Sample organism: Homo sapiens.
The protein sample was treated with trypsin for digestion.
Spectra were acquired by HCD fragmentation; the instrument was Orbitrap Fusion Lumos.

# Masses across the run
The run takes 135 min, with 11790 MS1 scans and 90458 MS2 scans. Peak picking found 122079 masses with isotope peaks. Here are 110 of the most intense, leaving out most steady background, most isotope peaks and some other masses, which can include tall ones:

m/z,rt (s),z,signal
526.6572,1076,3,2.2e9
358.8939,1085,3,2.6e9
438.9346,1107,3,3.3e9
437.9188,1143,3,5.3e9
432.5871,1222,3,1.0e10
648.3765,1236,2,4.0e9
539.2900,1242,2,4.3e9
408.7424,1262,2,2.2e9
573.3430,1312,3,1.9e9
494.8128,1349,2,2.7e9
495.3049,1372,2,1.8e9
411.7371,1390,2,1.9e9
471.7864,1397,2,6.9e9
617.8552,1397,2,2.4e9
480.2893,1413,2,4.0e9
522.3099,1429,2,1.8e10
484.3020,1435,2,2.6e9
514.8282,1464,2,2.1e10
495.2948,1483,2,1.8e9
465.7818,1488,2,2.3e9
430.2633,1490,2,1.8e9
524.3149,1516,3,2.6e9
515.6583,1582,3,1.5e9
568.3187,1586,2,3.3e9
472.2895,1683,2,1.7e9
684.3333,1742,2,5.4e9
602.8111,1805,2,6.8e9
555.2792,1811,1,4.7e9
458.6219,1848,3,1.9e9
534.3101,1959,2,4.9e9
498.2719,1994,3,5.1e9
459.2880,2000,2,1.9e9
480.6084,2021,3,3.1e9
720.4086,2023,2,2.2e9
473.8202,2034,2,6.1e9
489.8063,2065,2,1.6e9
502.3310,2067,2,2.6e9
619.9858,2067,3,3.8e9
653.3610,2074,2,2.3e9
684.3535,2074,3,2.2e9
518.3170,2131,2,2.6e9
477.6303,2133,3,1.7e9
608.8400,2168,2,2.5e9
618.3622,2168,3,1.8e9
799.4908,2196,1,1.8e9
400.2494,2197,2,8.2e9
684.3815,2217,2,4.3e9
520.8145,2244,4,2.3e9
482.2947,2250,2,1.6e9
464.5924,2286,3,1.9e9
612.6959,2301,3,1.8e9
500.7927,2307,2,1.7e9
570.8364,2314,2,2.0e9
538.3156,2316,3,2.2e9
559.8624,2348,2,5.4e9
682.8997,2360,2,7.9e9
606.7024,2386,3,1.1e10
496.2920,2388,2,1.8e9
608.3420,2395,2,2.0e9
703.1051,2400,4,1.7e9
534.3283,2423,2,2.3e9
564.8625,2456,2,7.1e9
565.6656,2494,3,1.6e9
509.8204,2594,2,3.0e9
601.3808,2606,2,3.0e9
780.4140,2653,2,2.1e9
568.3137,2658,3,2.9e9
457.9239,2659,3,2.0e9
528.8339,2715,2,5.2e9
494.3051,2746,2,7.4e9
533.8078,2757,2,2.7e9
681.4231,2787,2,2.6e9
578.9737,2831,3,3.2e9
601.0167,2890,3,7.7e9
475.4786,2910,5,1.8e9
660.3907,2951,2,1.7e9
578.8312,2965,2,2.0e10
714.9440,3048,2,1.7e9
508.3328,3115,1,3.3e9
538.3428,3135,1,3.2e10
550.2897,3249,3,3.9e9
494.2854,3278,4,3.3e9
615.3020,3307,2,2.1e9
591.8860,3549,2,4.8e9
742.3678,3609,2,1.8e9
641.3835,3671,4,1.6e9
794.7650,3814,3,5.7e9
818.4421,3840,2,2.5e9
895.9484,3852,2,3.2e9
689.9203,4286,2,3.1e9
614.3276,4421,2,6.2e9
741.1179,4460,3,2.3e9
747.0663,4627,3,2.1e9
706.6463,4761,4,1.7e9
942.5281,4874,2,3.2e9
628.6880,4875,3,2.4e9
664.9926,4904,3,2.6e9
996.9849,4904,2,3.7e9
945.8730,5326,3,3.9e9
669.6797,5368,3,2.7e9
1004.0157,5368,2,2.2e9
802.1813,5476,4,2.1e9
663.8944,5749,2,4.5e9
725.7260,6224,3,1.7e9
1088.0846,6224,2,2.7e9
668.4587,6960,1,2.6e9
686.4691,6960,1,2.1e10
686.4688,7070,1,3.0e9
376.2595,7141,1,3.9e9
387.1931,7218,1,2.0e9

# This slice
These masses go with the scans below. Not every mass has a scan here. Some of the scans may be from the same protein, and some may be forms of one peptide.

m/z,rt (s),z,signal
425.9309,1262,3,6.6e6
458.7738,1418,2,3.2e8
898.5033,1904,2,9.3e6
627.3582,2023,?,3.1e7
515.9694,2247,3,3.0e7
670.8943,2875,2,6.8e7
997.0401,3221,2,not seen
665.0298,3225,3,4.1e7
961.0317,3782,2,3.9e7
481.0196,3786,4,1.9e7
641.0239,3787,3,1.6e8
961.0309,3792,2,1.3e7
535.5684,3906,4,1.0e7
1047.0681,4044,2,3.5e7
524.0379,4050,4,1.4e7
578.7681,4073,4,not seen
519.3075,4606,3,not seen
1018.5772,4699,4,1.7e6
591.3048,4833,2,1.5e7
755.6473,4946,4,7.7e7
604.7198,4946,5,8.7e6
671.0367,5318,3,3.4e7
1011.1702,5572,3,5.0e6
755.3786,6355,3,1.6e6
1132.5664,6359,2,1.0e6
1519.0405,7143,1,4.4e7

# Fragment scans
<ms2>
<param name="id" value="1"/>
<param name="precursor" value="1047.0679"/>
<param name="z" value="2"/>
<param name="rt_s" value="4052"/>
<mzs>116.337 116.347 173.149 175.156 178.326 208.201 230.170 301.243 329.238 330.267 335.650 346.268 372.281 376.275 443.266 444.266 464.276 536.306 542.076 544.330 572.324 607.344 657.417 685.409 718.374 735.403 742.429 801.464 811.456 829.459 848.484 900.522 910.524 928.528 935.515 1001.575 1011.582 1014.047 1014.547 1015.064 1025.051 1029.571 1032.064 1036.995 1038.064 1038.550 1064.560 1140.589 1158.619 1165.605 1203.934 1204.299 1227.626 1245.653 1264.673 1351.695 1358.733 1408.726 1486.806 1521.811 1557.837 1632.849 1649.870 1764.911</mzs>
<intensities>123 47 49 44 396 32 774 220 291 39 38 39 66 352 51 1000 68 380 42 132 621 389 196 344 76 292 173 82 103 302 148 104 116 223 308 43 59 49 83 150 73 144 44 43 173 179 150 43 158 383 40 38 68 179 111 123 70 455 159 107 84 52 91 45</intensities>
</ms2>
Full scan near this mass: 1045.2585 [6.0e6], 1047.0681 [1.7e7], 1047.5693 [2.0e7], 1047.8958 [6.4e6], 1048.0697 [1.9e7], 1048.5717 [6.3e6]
Call: [+229.1629]-VN[+0.9840]QIGSVTESLQAC[+57.0215]K[+229.1629]
Confidence: favoured
Alternatives: [+229.1629]-VN[+0.9840]QIGSVTESIQAC[+57.0215]K[+229.1629] (outside chance)
These differ only by I and L, which have the same mass.
Source protein: Alpha-enolase (ENO1, P06733) (or a close relative)
Annotation (best match): 230.170 = tag ion; 301.243 = a1; 329.238 = b1; 376.275 = y1; 444.266 = b2; 536.306 = y2; 544.330 = a3; 572.324 = b3; 607.344 = y3; 657.417 = a4; 685.409 = b4; 718.374 = y4-17; 735.403 = y4; 742.429 = b5; 801.464 = a6; 811.456 = b6-18; 829.459 = b6; 848.484 = y5; 910.524 = b7-18; 928.528 = b7; 935.515 = y6; 1001.575 = a8; 1029.571 = b8; 1038.064 = parent-18^2; 1038.550 = parent-17^2; 1064.560 = y7; 1158.619 = b9; 1165.605 = y8; 1245.653 = b10; 1264.673 = y9; 1351.695 = y10; 1358.733 = b11; 1408.726 = y11; 1486.806 = b12; 1521.811 = y12; 1557.837 = b13; 1632.849 = y13-17; 1649.870 = y13; 1764.911 = y14

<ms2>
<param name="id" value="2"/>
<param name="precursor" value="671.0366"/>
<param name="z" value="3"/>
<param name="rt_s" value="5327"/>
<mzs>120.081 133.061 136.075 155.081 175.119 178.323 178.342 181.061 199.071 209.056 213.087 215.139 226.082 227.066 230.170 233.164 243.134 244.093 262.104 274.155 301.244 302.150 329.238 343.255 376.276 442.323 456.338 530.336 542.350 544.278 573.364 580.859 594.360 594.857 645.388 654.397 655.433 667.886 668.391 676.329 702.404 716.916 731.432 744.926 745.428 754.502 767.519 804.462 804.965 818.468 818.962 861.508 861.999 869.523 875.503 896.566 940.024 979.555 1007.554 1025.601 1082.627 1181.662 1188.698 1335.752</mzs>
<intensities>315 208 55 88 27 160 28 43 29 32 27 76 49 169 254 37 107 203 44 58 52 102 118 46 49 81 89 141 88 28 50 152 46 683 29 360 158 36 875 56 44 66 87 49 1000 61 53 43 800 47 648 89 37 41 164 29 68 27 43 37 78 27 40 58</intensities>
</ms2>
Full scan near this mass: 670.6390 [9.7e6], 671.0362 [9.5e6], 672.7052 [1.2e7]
Call: [+229.1629]-VLMEK[+229.1629]EFPGFLEN
Confidence: secure
Source protein: Protein S100-A10 (S100A10, P60903)
Annotation: 120.081 = immonium F; 133.061 = y1; 155.081 = internal PG; 215.139 = internal LE-28; 230.170 = tag ion; 243.134 = internal LE; 244.093 = y2-18; 262.104 = y2; 301.244 = a1; 302.150 = internal FPG; 329.238 = b1; 442.323 = b2; 530.336 = b5^2; 544.278 = internal PGFLE; 573.364 = b3; 594.857 = b6^2; 668.391 = b7^2; 676.329 = y6; 702.404 = b4; 716.916 = b8^2; 731.432 = internal LMEK[+229.1629]; 745.428 = b9^2; 818.962 = b10^2; 875.503 = b11^2; 940.024 = b12^2; 1188.698 = b6

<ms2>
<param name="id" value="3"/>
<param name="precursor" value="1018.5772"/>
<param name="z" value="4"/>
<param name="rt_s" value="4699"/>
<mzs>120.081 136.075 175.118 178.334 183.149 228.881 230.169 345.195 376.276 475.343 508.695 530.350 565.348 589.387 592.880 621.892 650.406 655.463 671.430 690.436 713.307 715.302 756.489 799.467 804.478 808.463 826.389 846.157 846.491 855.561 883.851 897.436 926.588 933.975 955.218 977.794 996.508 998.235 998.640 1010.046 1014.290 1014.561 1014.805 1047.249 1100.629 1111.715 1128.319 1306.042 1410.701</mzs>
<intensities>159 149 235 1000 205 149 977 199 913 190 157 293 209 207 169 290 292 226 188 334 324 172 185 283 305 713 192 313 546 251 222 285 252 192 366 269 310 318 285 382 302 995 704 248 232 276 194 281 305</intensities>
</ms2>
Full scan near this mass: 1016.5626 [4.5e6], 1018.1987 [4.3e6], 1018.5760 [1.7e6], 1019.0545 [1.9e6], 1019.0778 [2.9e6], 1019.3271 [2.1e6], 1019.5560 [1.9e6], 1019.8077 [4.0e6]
Call: [+229.1629]-DLSLNK[+229.1629]LGIQTDDK[+229.1629]GHIIVDEFQNTNVK[+229.1629]
Confidence: secure
Source protein: Glutathione reductase, mitochondrial (GSR, P00390)
Annotation: 120.081 = immonium F; 230.169 = tag ion; 345.195 = b1; 376.276 = y1; 475.343 = y2; 565.348 = b6^2; 589.387 = y3; 621.892 = b7^2; 650.406 = b8^2; 690.436 = y4; 804.478 = y5; 808.463 = b16^3; 846.157 = b17^3; 846.491 = b17^3 M+1; 883.851 = b18^3; 955.218 = b20^3; 998.235 = b21^3; 1047.249 = b22^3; 1100.629 = y15^2

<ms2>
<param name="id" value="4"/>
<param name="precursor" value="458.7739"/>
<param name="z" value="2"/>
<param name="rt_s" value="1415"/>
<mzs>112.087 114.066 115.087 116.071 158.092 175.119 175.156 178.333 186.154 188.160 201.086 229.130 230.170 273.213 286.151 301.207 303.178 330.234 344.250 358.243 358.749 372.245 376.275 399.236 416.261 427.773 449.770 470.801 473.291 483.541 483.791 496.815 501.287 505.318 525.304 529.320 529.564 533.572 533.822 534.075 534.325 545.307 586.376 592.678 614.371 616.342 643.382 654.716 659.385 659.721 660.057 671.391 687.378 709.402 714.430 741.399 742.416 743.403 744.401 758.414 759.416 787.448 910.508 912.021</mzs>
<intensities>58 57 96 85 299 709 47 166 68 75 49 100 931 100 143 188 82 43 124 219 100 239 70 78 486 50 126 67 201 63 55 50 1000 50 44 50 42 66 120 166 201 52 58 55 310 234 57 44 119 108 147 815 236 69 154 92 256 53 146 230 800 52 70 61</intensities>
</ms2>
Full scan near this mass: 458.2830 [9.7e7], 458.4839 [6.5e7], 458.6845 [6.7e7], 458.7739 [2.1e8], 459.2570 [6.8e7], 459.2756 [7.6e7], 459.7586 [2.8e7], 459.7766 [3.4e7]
Call: [+229.1629]-AAELGAR
Confidence: secure
Source protein: Glutathione reductase, mitochondrial (GSR, P00390) (or a close relative)
Annotation: 112.087 = immonium R-17; 158.092 = y1-17; 175.119 = y1; 201.086 = internal AE; 229.130 = y2-17; 230.170 = tag ion; 273.213 = a1; 286.151 = y3-17; 301.207 = b1; 303.178 = y3; 344.250 = a2; 372.245 = b2; 399.236 = y4-17; 416.261 = y4; 449.770 = parent-18^2; 473.291 = a3; 501.287 = b3; 545.307 = y5; 586.376 = a4; 614.371 = b4; 616.342 = y6; 671.391 = b5

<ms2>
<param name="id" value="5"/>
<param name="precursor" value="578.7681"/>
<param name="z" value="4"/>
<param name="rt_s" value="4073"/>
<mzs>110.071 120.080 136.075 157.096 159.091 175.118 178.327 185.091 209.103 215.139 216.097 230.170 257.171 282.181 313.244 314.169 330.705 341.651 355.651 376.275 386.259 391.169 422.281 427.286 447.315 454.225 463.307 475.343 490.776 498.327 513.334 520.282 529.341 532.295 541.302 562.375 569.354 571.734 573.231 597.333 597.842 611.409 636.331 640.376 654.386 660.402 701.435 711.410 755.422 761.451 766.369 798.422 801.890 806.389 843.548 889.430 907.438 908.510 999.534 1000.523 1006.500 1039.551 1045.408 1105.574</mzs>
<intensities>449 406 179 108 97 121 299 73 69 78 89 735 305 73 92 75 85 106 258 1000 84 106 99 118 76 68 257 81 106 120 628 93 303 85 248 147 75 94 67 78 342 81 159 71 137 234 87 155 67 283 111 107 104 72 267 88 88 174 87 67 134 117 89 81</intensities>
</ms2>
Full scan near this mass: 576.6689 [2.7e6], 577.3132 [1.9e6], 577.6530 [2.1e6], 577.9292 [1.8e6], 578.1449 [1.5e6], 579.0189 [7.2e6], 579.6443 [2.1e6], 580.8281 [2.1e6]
Call: PSQMEHAMETMMFTFHK[+229.1629]
Confidence: secure
Source protein: Protein S100-A10 (S100A10, P60903)
Annotation: 110.071 = immonium H; 120.080 = immonium F; 157.096 = a2; 185.091 = b2; 209.103 = internal HA; 216.097 = internal SQ; 230.170 = tag ion; 257.171 = y2^2; 330.705 = y3^2; 355.651 = b6^2; 376.275 = y1; 391.169 = b7^2; 513.334 = y2; 520.282 = y6^2; 571.734 = b10^2; 573.231 = b5; 636.331 = y8^2; 660.402 = y3; 761.451 = y4; 766.369 = y10^2; 801.890 = y11^2; 908.510 = y5; 1039.551 = y6

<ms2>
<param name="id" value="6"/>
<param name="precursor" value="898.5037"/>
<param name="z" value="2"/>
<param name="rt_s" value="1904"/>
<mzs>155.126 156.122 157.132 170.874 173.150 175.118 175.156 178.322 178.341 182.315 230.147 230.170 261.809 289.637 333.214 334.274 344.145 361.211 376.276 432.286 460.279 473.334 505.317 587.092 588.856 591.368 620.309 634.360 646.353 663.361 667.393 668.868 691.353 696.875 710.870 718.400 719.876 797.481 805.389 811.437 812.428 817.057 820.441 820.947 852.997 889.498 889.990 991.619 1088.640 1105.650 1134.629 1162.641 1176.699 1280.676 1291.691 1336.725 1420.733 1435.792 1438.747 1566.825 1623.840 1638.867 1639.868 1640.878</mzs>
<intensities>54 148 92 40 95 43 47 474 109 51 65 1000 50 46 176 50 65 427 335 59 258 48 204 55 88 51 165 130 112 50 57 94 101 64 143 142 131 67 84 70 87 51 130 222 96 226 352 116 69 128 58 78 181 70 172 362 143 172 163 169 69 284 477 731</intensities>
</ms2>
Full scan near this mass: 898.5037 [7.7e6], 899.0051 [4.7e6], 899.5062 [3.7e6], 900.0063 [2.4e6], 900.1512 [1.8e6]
Call: [+229.1629]-MVC[+57.0215]ANK[+229.1629]EEK[+229.1629]
Confidence: secure
Source protein: Glutathione reductase, mitochondrial (GSR, P00390)
Annotation: 230.170 = tag ion; 333.214 = a1; 361.211 = b1; 376.276 = y1; 432.286 = a2; 460.279 = b2; 505.317 = y2; 588.856 = y6^2; 620.309 = b3; 634.360 = y3; 646.353 = b7^2; 668.868 = y7^2; 691.353 = b4; 710.870 = b8^2; 718.400 = y8^2; 805.389 = b5; 889.498 = parent-18^2; 889.990 = parent-17^2; 991.619 = y4; 1088.640 = y5-17; 1162.641 = b6; 1176.699 = y6; 1291.691 = b7; 1336.725 = y7; 1420.733 = b8; 1435.792 = y8

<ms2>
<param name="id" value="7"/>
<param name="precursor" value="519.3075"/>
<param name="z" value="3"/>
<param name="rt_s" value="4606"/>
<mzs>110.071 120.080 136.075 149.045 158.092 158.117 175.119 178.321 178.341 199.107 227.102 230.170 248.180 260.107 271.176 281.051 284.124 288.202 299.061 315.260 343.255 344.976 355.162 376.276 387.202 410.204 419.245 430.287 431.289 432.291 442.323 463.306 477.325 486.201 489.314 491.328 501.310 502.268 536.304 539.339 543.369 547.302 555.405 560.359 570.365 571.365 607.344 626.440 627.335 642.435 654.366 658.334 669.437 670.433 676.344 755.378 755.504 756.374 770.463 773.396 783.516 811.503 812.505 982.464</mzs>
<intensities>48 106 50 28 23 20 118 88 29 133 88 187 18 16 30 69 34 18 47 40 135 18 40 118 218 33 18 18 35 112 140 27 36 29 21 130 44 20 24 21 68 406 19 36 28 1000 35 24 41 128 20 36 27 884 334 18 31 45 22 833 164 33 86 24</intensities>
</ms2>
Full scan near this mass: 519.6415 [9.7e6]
Call: [+229.1629]-LVEVIPEGAMLR
Confidence: secure
Source protein: Threonylcarbamoyladenosine tRNA methylthiotransferase (CDKAL1, Q5VV42)
Annotation: 158.092 = y1-17; 175.119 = y1; 199.107 = internal PE-28; 227.102 = internal PE; 230.170 = tag ion; 260.107 = internal GAM; 271.176 = y2-17; 284.124 = internal PEG; 288.202 = y2; 315.260 = a1; 343.255 = b1; 355.162 = internal PEGA; 387.202 = y7^2; 419.245 = y3; 442.323 = b2; 486.201 = internal PEGAM; 543.369 = a3; 547.302 = y5; 571.365 = b3; 642.435 = a4; 658.334 = y6-18; 670.433 = b4; 676.344 = y6; 756.374 = y7-17; 773.396 = y7; 783.516 = b5

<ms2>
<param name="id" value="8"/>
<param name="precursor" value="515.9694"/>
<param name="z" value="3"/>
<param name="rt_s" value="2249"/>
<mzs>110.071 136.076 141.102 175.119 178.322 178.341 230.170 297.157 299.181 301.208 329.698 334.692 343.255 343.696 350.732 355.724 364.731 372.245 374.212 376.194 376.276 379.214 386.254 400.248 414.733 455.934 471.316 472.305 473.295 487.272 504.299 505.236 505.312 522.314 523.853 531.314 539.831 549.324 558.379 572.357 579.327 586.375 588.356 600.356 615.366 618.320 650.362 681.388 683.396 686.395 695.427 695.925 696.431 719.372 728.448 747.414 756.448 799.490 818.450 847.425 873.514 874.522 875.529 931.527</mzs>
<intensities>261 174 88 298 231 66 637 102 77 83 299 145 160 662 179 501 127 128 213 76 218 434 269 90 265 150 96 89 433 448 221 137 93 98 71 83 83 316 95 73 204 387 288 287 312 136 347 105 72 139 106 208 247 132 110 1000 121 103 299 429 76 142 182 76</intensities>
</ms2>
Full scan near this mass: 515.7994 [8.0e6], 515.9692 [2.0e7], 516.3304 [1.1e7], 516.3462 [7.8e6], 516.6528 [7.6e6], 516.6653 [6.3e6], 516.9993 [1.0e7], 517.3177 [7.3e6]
Call: AADK[+229.1629]LAPAQYIR
Confidence: secure
Source protein: SNW domain-containing protein 1 (SNW1, Q13573)
Annotation: 136.076 = immonium Y; 175.119 = y1; 230.170 = tag ion; 297.157 = internal PAQ; 299.181 = b4-18^2; 355.724 = b5-18^2; 364.731 = b5^2; 374.212 = y6^2; 400.248 = b6^2; 579.327 = y4; 586.375 = internal DK[+229.1629]L; 615.366 = b4; 650.362 = y5; 686.395 = b11^2; 728.448 = b5; 747.414 = y6; 799.490 = b6; 818.450 = y7; 931.527 = y8

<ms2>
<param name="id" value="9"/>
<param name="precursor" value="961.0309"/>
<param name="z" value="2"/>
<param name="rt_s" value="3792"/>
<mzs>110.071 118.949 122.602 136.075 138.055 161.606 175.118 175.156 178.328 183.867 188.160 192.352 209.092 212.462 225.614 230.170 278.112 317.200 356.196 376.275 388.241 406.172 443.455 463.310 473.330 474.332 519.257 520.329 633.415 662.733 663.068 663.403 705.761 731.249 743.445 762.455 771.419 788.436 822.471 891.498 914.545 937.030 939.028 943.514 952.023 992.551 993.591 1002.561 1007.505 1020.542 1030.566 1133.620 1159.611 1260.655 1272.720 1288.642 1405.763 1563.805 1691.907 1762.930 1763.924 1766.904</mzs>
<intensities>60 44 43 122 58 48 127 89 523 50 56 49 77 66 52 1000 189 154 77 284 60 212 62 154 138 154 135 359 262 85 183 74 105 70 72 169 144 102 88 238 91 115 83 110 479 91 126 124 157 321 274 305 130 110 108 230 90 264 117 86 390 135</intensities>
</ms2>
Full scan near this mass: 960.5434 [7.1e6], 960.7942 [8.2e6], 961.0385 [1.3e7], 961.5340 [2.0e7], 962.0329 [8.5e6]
Call: YNQLLRIEEELGSK[+229.1629]
Confidence: secure
Source protein: Alpha-enolase (ENO1, P06733)
Annotation: 136.075 = immonium Y; 230.170 = tag ion; 278.112 = b2; 356.196 = internal NQL; 376.275 = y1; 406.172 = b3; 463.310 = y2; 519.257 = b4; 520.329 = y3; 633.415 = y4; 762.455 = y5; 771.419 = b6-17; 788.436 = b6; 822.471 = y12^2; 891.498 = y6; 952.023 = parent-18^2; 1020.542 = y7; 1030.566 = b8; 1133.620 = y8; 1159.611 = b9; 1260.655 = a10; 1288.642 = b10

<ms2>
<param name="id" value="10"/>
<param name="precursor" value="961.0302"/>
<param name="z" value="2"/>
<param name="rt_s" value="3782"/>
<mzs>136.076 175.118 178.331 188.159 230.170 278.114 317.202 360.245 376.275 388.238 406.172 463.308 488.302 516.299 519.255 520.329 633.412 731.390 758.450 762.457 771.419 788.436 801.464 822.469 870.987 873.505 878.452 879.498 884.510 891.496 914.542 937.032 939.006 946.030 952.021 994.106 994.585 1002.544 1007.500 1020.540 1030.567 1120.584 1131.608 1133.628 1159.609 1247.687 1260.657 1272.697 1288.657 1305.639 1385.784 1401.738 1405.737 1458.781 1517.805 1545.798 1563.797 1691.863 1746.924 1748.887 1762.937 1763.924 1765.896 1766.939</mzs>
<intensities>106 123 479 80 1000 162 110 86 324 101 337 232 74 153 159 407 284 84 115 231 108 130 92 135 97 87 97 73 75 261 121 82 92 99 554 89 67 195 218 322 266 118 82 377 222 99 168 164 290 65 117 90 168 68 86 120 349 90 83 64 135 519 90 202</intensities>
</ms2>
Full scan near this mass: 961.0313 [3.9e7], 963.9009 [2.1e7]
The same precursor as scan 9 and at about the same time. Recurring here: that scan's y1, y2, y3, y4, y5, y6, y7 and y8.
Call: YNQLLRIEEELGSK[+229.1629]
Confidence: secure
Source protein: Alpha-enolase (ENO1, P06733)
Annotation: 136.076 = immonium Y; 230.170 = tag ion; 278.114 = b2; 376.275 = y1; 406.172 = b3; 463.308 = y2; 519.255 = b4; 520.329 = y3; 633.412 = y4; 758.450 = y11^2; 762.457 = y5; 771.419 = b6-17; 788.436 = b6; 870.987 = y13-17^2; 879.498 = y13^2; 891.496 = y6; 952.021 = parent-18^2; 1020.540 = y7; 1030.567 = b8; 1131.608 = a9; 1133.628 = y8; 1159.609 = b9; 1260.657 = a10; 1272.697 = y9-17; 1288.657 = b10; 1385.784 = y10-17; 1401.738 = b11; 1545.798 = b13

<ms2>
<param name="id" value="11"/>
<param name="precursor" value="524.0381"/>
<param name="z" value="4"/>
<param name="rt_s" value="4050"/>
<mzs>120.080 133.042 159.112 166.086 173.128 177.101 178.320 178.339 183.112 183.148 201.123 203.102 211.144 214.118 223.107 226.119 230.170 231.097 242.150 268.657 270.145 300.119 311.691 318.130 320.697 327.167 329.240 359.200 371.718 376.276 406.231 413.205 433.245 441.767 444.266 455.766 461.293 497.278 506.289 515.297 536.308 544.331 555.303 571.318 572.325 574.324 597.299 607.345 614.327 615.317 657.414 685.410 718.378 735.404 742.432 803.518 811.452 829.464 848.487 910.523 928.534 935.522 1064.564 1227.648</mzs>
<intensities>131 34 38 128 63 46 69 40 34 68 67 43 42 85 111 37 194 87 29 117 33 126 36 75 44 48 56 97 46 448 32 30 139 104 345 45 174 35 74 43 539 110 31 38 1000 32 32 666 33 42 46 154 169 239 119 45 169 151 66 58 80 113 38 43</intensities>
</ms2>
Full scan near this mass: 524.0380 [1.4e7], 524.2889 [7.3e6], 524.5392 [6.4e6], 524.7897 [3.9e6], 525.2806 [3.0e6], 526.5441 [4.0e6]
Call: [+229.1629]-VN[+0.9840]QIGSVTESLQAC[+57.0215]K[+229.1629]
Confidence: favoured
Alternatives: [+229.1629]-VN[+0.9840]QIGSVTESIQAC[+57.0215]K[+229.1629] (outside chance)
These differ only by I and L, which have the same mass.
Source protein: Alpha-enolase (ENO1, P06733) (or a close relative)
Annotation (best match): 133.042 = immonium C(cam); 173.128 = internal VT-28; 183.112 = internal VT-18; 201.123 = internal VT; 203.102 = internal TE-28; 230.170 = tag ion; 231.097 = internal TE; 242.150 = internal QI; 268.657 = y2^2; 300.119 = internal TES-18; 318.130 = internal TES; 329.240 = b1; 376.276 = y1; 444.266 = b2; 536.308 = y2; 544.331 = a3; 555.303 = b3-17; 572.325 = b3; 607.345 = y3; 657.414 = a4; 685.410 = b4; 718.378 = y4-17; 735.404 = y4; 742.432 = b5; 811.452 = b6-18; 829.464 = b6; 848.487 = y5; 910.523 = b7-18; 928.534 = b7; 935.522 = y6; 1064.564 = y7; 1227.648 = b10-18

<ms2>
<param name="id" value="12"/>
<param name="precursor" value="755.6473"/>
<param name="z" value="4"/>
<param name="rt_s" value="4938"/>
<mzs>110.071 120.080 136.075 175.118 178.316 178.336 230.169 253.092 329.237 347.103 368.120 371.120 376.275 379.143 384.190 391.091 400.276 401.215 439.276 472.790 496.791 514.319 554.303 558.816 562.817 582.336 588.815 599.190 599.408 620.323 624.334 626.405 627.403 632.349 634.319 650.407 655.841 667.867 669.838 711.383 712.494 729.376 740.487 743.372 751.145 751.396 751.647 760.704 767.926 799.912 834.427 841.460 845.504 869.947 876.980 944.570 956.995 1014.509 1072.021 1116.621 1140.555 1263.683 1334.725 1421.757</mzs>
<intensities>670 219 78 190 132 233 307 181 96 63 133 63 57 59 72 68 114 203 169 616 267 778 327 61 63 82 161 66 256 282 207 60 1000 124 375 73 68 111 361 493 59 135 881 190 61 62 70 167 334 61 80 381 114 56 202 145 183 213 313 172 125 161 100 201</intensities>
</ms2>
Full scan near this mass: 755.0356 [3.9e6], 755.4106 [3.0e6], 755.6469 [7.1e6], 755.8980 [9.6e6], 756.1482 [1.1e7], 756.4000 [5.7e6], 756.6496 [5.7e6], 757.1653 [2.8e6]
Call: [+229.1629]-VANILHDDC[+57.0215]AFLSAFGDVSK[+229.1629]PER
Confidence: secure
Source protein: Endoplasmic reticulum resident protein 44 (ERP44, Q9BS26)
Annotation: 110.071 = immonium H; 120.080 = immonium F; 175.118 = y1; 230.169 = tag ion; 253.092 = internal HD; 329.237 = b1; 347.103 = internal DC[+57.0215]A; 368.120 = internal HDD; 379.143 = internal C[+57.0215]AF; 384.190 = y3-17; 391.091 = internal DDC[+57.0215]; 400.276 = b2; 401.215 = y3; 439.276 = b6^2; 472.790 = y6^2; 496.791 = b7^2; 514.319 = b3; 554.303 = b8^2; 558.816 = y8^2; 599.408 = a4; 627.403 = b4; 632.349 = y9^2; 634.319 = b9^2; 667.867 = y10^2; 669.838 = b10^2; 711.383 = y11^2; 712.494 = a5; 740.487 = b5; 743.372 = b11^2; 751.145 = parent-18^4; 751.396 = parent-17^4; 751.647 = parent-17^4 M+1; 760.704 = y18^3; 767.926 = y12^2; 799.912 = b12^2; 834.427 = b13-18^2; 841.460 = y13^2; 845.504 = y5; 869.947 = b14-18^2; 876.980 = y14^2; 944.570 = y6; 956.995 = y15^2; 1014.509 = y16^2; 1072.021 = y17^2; 1116.621 = y8; 1140.555 = y18^2; 1263.683 = y9; 1334.725 = y10; 1421.757 = y11

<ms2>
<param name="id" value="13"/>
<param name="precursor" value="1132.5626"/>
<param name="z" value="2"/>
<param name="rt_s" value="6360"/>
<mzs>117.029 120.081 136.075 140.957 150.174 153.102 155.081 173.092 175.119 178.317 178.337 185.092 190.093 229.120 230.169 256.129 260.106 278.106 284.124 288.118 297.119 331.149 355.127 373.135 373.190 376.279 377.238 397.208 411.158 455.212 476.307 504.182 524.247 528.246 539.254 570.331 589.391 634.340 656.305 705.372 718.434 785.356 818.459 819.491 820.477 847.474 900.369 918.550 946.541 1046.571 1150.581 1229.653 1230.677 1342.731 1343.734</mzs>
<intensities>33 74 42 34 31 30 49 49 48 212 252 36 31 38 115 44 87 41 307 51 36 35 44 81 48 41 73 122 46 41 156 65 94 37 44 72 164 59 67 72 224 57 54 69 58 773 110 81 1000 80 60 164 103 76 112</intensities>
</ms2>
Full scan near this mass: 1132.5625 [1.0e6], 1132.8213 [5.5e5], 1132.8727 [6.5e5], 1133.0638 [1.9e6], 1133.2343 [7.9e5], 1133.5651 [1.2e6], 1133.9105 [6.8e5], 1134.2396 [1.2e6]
Call: [+229.1629]-FVIEEVPGELMQEDLATD
Confidence: probable
Source protein: Gelsolin (GSN, P06396)
Annotation: 120.081 = immonium F; 155.081 = internal PG; 173.092 = internal AT; 230.169 = tag ion; 260.106 = internal MQ; 284.124 = internal PGE; 288.118 = y3-18; 355.127 = internal QED-18; 373.135 = internal QED; 373.190 = internal LMQ; 377.238 = b1; 397.208 = internal PGEL; 455.212 = internal EEVP; 476.307 = b2; 528.246 = internal PGELM; 589.391 = b3; 656.305 = internal PGELMQ; 718.434 = b4; 847.474 = b5; 918.550 = a6; 946.541 = b6; 1229.653 = b9; 1342.731 = b10; 1343.734 = b10 M+1

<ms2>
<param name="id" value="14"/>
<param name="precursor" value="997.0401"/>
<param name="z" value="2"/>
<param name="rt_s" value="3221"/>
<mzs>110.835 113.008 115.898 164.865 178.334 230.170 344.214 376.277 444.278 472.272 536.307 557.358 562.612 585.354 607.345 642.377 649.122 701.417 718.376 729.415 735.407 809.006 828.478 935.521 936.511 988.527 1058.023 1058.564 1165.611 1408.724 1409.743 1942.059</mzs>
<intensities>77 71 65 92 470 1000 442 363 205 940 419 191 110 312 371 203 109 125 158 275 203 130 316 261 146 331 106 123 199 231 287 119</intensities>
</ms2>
Call: [+229.1629]-NQIGSVTESLQAC[+57.0215]K[+229.1629]
Confidence: favoured
Alternatives: [+229.1629]-NQIGSVTESIQAC[+57.0215]K[+229.1629] (outside chance)
These differ only by I and L, which have the same mass.
Source protein: Alpha-enolase (ENO1, P06733) (or a close relative)
Annotation (best match): 230.170 = tag ion; 344.214 = b1; 376.277 = y1; 444.278 = a2; 472.272 = b2; 536.307 = y2; 557.358 = a3; 585.354 = b3; 607.345 = y3; 642.377 = b4; 701.417 = a5; 718.376 = y4-17; 729.415 = b5; 735.407 = y4; 828.478 = b6; 935.521 = y6; 988.527 = parent-17^2; 1058.564 = b8; 1165.611 = y8; 1408.724 = y11

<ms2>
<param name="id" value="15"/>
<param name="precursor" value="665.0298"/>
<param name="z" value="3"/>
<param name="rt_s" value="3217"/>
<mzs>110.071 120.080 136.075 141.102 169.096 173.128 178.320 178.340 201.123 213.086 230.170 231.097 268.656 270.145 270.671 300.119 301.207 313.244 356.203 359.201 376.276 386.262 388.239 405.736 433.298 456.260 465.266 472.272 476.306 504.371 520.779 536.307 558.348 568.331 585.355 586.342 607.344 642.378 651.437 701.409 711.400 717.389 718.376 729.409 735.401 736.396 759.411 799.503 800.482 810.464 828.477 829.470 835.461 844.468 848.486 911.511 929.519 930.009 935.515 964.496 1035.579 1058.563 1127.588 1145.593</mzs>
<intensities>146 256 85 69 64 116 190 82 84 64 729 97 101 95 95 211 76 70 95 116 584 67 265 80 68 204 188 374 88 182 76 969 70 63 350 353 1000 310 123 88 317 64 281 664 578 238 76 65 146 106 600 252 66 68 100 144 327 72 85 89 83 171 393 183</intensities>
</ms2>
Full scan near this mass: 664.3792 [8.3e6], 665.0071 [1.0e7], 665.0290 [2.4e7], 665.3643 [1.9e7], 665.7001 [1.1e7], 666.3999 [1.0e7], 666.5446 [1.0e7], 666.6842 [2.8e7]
Call: [+229.1629]-NQIGSVTESLQAC[+57.0215]K[+229.1629]
Confidence: favoured
Alternatives: [+229.1629]-NQIGSVTESIQAC[+57.0215]K[+229.1629] (outside chance)
These differ only by I and L, which have the same mass.
Source protein: Alpha-enolase (ENO1, P06733) (or a close relative)
Annotation (best match): 173.128 = internal VT-28; 201.123 = internal VT; 213.086 = internal TE-18; 230.170 = tag ion; 231.097 = internal TE; 268.656 = y2^2; 376.276 = y1; 472.272 = b2; 536.307 = y2; 568.331 = b3-17; 585.355 = b3; 607.344 = y3; 642.378 = b4; 701.409 = a5; 711.400 = b5-18; 717.389 = y4-18; 718.376 = y4-17; 729.409 = b5; 735.401 = y4; 800.482 = a6; 810.464 = b6-18; 828.477 = b6; 848.486 = y5; 911.511 = b7-18; 929.519 = b7; 935.515 = y6; 1058.563 = b8; 1127.588 = b9-18; 1145.593 = b9

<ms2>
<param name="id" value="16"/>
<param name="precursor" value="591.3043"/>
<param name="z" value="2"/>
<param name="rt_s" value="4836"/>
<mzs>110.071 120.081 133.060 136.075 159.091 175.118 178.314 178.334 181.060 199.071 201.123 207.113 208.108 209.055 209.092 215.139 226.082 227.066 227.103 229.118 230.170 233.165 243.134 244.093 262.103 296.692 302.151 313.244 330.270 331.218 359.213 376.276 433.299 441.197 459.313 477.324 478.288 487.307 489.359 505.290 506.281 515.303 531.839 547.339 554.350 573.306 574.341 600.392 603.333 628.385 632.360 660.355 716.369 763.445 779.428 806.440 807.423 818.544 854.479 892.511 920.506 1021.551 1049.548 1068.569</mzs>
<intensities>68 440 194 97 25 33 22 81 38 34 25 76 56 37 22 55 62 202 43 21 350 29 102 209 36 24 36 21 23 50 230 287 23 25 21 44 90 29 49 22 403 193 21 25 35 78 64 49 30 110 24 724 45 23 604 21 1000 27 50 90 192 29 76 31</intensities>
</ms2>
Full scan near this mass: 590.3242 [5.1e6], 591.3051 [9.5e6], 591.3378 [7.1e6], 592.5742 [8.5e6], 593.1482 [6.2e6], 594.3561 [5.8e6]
Relative to scan 2, this peptide measures about 829.49 Da lighter. Recurring here: that scan's y1 and y2. Moved by the same mass: that scan's b6 to 359.213 (b1 here).
Call: [+229.1629]-EFPGFLEN
Confidence: secure
Source protein: Protein S100-A10 (S100A10, P60903)
Annotation: 120.081 = immonium F; 133.060 = y1; 215.139 = internal LE-28; 230.170 = tag ion; 243.134 = internal LE; 244.093 = y2-18; 262.103 = y2; 302.151 = internal FPG; 331.218 = a1; 359.213 = b1; 478.288 = a2; 506.281 = b2; 603.333 = b3; 632.360 = a4; 660.355 = b4; 779.428 = a5; 807.423 = b5; 892.511 = a6; 920.506 = b6; 1021.551 = a7; 1049.548 = b7

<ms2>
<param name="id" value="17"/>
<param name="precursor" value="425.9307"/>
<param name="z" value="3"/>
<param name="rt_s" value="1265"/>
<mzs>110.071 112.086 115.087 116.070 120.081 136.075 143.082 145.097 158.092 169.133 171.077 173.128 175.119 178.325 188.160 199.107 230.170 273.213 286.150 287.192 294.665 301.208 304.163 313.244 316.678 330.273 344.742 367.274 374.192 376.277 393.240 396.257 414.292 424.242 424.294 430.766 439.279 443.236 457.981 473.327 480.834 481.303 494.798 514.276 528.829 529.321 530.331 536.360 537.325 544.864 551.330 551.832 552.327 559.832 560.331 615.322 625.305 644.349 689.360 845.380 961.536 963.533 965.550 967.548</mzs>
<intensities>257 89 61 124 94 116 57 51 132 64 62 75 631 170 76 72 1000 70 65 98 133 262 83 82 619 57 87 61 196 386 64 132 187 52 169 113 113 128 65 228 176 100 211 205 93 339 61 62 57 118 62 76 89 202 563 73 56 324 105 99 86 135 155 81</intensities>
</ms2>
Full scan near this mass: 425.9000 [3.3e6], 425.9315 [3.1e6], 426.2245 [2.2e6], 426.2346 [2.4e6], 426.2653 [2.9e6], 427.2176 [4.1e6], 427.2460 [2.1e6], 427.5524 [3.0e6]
Call: [+229.1629]-K[+229.1629]GESQLR
Confidence: uncertain
Alternatives: [+229.1629]-K[+229.1629]ESGQLR (outside chance)
Another sequence also explains some of the peaks.
Annotation (best match): 112.086 = immonium R-17; 158.092 = y1-17; 175.119 = y1; 230.170 = tag ion; 430.766 = b4^2; 494.798 = b5^2; 551.330 = b6^2; 551.832 = b6^2 M+1; 615.322 = y5-17; 689.360 = y6

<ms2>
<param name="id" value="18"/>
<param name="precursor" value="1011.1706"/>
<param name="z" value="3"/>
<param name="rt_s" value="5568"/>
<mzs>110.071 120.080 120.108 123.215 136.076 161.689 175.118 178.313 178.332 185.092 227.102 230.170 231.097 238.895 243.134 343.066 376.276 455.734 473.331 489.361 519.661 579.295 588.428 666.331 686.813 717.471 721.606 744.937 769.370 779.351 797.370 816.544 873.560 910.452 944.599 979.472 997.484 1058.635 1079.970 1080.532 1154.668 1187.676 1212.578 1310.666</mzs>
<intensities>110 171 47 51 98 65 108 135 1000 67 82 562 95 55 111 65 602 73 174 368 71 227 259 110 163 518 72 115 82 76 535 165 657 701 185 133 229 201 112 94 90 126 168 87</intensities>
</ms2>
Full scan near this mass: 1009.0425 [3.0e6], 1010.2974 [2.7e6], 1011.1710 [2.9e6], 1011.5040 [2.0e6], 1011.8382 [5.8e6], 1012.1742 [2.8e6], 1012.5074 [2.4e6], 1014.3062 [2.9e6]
Call: [+229.1629]-SFDSMISTNC[+57.0215]TEELENAGVEVLK[+229.1629]
Confidence: secure
Source protein: Glutathione reductase, mitochondrial (GSR, P00390)
Annotation: 120.080 = immonium F; 230.170 = tag ion; 231.097 = internal TE; 243.134 = internal EL; 376.276 = y1; 489.361 = y2; 579.295 = b3; 588.428 = y3; 666.331 = b4; 717.471 = y4; 797.370 = b5; 816.544 = y5; 873.560 = y6; 910.452 = b6; 944.599 = y7; 979.472 = b7-18; 997.484 = b7; 1058.635 = y8; 1080.532 = b8-18; 1187.676 = y9; 1212.578 = b9

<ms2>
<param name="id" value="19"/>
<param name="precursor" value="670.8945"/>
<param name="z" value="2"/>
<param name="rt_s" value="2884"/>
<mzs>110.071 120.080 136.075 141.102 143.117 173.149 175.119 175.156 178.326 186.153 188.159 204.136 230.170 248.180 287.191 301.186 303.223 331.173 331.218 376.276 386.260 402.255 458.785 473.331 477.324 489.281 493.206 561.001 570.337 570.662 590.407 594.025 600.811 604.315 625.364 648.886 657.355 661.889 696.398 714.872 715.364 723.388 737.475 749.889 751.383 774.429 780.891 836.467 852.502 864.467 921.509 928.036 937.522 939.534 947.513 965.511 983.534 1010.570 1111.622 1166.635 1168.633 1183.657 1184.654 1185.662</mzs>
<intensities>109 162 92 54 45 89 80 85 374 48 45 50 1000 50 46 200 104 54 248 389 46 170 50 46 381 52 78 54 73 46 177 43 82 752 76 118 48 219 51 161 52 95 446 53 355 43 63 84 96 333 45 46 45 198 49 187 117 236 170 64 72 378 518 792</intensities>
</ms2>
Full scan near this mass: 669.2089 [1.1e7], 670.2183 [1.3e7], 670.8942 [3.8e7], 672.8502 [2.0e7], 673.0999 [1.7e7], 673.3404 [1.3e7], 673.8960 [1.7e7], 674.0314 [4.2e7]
Call: [+229.1629]-TASDFITK[+229.1629]
Confidence: secure
Source protein: Gelsolin (GSN, P06396)
Annotation: 120.080 = immonium F; 230.170 = tag ion; 303.223 = a1; 331.218 = b1; 376.276 = y1; 402.255 = b2; 477.324 = y2; 590.407 = y3; 604.315 = b4; 661.889 = parent-18^2; 723.388 = a5; 737.475 = y4; 751.383 = b5; 836.467 = a6; 852.502 = y5; 864.467 = b6; 937.522 = a7; 939.534 = y6; 965.511 = b7; 1010.570 = y7

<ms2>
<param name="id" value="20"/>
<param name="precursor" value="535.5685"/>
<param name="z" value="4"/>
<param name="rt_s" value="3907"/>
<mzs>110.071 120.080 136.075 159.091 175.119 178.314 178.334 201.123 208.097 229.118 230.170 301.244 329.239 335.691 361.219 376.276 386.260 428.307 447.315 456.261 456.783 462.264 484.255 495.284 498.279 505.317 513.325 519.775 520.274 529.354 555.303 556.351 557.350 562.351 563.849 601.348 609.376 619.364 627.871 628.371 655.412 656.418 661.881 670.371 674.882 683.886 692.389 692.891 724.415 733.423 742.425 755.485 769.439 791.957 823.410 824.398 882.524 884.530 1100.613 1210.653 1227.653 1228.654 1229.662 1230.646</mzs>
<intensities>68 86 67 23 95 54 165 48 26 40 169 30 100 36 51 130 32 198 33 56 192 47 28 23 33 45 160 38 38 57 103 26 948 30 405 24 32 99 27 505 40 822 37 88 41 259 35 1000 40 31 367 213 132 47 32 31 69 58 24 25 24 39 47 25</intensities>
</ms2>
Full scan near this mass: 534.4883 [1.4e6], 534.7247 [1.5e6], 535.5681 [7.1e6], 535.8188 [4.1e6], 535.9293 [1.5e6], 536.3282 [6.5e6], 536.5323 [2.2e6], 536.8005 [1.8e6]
Call: [+229.1629]-VVEVVEETIK[+229.1629]GHSVR
Confidence: secure
Source protein: Threonylcarbamoyladenosine tRNA methylthiotransferase (CDKAL1, Q5VV42)
Annotation: 110.071 = immonium H; 175.119 = y1; 201.123 = internal VE-28; 229.118 = internal VE; 230.170 = tag ion; 301.244 = a1; 329.239 = b1; 361.219 = y3; 428.307 = b2; 456.783 = y6^2; 462.264 = y10^3; 495.284 = y11^3; 498.279 = y4; 513.325 = y7^2; 529.354 = a3; 555.303 = y5; 557.350 = b3; 563.849 = y8^2; 619.364 = y9-18^2; 628.371 = y9^2; 656.418 = b4; 683.886 = y10-18^2; 692.891 = y10^2; 733.423 = y11-18^2; 742.425 = y11^2; 755.485 = b5; 791.957 = y12^2; 884.530 = b6

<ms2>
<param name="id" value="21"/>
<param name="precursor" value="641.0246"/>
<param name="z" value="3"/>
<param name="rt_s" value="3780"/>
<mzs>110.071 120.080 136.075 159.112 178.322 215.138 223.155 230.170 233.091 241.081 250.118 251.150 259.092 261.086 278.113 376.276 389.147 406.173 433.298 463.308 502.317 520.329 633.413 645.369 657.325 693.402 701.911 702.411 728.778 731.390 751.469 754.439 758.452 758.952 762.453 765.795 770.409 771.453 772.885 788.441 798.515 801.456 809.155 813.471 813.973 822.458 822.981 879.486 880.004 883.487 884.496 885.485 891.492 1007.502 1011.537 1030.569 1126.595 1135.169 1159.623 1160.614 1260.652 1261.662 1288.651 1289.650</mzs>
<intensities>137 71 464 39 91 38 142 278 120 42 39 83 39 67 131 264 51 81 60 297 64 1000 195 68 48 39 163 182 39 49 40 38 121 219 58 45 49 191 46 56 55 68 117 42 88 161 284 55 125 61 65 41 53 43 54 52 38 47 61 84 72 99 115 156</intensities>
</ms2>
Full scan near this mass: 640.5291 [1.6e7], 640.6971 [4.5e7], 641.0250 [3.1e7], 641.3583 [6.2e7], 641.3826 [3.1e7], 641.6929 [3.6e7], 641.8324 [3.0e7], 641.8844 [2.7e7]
The same neutral mass as scan 9, at another charge and at about the same time. The peaks in common include scan 9's b8, b10, y1, y2, y3, y4, y5 and y6.
Call: YNQLLRIEEELGSK[+229.1629]
Confidence: secure
Source protein: Alpha-enolase (ENO1, P06733)
Annotation: 136.075 = immonium Y; 223.155 = y2-18^2; 230.170 = tag ion; 241.081 = internal EE-18; 250.118 = a2; 259.092 = internal EE; 261.086 = b2-17; 278.113 = b2; 376.276 = y1; 389.147 = b3-17; 406.173 = b3; 463.308 = y2; 502.317 = y3-18; 520.329 = y3; 633.413 = y4; 645.369 = y9^2; 693.402 = y10-17^2; 701.911 = y10^2; 702.411 = y10^2 M+1; 758.452 = y11^2; 758.952 = y11^2 M+1; 762.453 = y5; 788.441 = b6; 813.471 = y12-18^2; 813.973 = y12-17^2; 884.496 = b7-17; 891.492 = y6; 1030.569 = b8; 1260.652 = a10; 1261.662 = a10 M+1; 1288.651 = b10; 1289.650 = b10 M+1

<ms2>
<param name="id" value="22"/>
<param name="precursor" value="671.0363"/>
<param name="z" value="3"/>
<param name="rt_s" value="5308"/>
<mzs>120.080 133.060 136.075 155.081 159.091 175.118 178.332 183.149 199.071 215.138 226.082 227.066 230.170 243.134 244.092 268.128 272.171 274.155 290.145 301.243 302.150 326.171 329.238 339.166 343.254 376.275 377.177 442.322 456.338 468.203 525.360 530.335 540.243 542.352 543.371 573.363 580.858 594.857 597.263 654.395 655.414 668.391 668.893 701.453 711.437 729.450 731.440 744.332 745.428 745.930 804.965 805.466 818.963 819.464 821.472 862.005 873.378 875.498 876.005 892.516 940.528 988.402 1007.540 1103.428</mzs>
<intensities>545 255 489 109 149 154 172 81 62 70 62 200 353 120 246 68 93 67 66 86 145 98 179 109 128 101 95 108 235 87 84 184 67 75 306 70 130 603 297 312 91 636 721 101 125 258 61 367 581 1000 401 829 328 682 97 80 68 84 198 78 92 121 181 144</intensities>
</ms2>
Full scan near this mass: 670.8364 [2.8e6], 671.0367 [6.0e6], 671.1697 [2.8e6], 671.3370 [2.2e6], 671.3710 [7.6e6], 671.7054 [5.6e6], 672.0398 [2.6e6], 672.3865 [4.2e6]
The same precursor as scan 2 and at about the same time. Recurring here: scan 2's b3, b5^2, b6^2, b7^2, b9^2, b10^2, b11^2 and y1.
Call: [+229.1629]-VLMEK[+229.1629]EFPGFLEN
Confidence: secure
Source protein: Protein S100-A10 (S100A10, P60903)
Annotation: 120.080 = immonium F; 133.060 = y1; 230.170 = tag ion; 244.092 = y2-18; 301.243 = a1; 302.150 = internal FPG; 329.238 = b1; 442.322 = b2; 530.335 = b5^2; 573.363 = b3; 594.857 = b6^2; 668.391 = b7^2; 668.893 = b7^2 M+1; 745.428 = b9^2; 745.930 = b9^2 M+1; 818.963 = b10^2; 875.498 = b11^2

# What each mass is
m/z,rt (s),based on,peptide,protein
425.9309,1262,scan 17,[+229.1629]-K[+229.1629]GESQLR (only a guess),-
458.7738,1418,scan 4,[+229.1629]-AAELGAR,GSR (or a close relative)
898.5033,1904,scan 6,[+229.1629]-MVC[+57.0215]ANK[+229.1629]EEK[+229.1629],GSR
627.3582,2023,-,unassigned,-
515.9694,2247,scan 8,AADK[+229.1629]LAPAQYIR,SNW1
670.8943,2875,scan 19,[+229.1629]-TASDFITK[+229.1629],GSN
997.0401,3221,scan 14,[+229.1629]-NQIGSVTESLQAC[+57.0215]K[+229.1629] (I or L uncertain),ENO1 (or a close relative)
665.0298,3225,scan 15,[+229.1629]-NQIGSVTESLQAC[+57.0215]K[+229.1629] (I or L uncertain),ENO1 (or a close relative)
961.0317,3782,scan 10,YNQLLRIEEELGSK[+229.1629],ENO1
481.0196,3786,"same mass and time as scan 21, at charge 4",YNQLLRIEEELGSK[+229.1629],ENO1
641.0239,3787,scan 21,YNQLLRIEEELGSK[+229.1629],ENO1
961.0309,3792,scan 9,YNQLLRIEEELGSK[+229.1629],ENO1
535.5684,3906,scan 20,[+229.1629]-VVEVVEETIK[+229.1629]GHSVR,CDKAL1
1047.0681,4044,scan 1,[+229.1629]-VN[+0.9840]QIGSVTESLQAC[+57.0215]K[+229.1629] (I or L uncertain),ENO1 (or a close relative)
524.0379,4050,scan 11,[+229.1629]-VN[+0.9840]QIGSVTESLQAC[+57.0215]K[+229.1629] (I or L uncertain),ENO1 (or a close relative)
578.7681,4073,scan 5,PSQMEHAMETMMFTFHK[+229.1629],S100A10
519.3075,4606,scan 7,[+229.1629]-LVEVIPEGAMLR,CDKAL1
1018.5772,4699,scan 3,[+229.1629]-DLSLNK[+229.1629]LGIQTDDK[+229.1629]GHIIVDEFQNTNVK[+229.1629],GSR
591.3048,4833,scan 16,[+229.1629]-EFPGFLEN,S100A10
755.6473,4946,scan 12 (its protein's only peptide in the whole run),[+229.1629]-VANILHDDC[+57.0215]AFLSAFGDVSK[+229.1629]PER,ERP44 (rests on one peptide)
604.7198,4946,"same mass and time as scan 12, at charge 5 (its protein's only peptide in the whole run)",[+229.1629]-VANILHDDC[+57.0215]AFLSAFGDVSK[+229.1629]PER,ERP44 (rests on one peptide)
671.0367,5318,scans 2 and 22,[+229.1629]-VLMEK[+229.1629]EFPGFLEN,S100A10
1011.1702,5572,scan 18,[+229.1629]-SFDSMISTNC[+57.0215]TEELENAGVEVLK[+229.1629],GSR
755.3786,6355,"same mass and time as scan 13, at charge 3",[+229.1629]-FVIEEVPGELMQEDLATD,GSN
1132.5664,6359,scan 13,[+229.1629]-FVIEEVPGELMQEDLATD,GSN
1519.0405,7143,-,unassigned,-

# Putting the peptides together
- Scans 1, 9, 10, 11, 14, 15 and 21: 3 peptides of Alpha-enolase (ENO1, P06733). These scans cover residues 344-358 and 407-420 of its 434 residues. 2 of the peptides could also come from a close relative.
- Scans 2, 5, 16 and 22: 3 peptides of Protein S100-A10 (S100A10, P60903). These scans cover residues 2-18 and 33-45 of its 97 residues.
- Scans 3, 4, 6 and 18: 4 peptides of Glutathione reductase, mitochondrial (GSR, P00390). These scans cover residues 83-89, 269-291, 341-368 and 465-473 of its 522 residues. 1 of the peptides could also come from a close relative.
- Scans 7 and 20: 2 peptides of Threonylcarbamoyladenosine tRNA methylthiotransferase (CDKAL1, Q5VV42). These scans cover residues 163-177 and 278-289 of its 579 residues.
- Scans 13 and 19: 2 peptides of Gelsolin (GSN, P06396). These scans cover residues 361-368 and 679-696 of its 782 residues.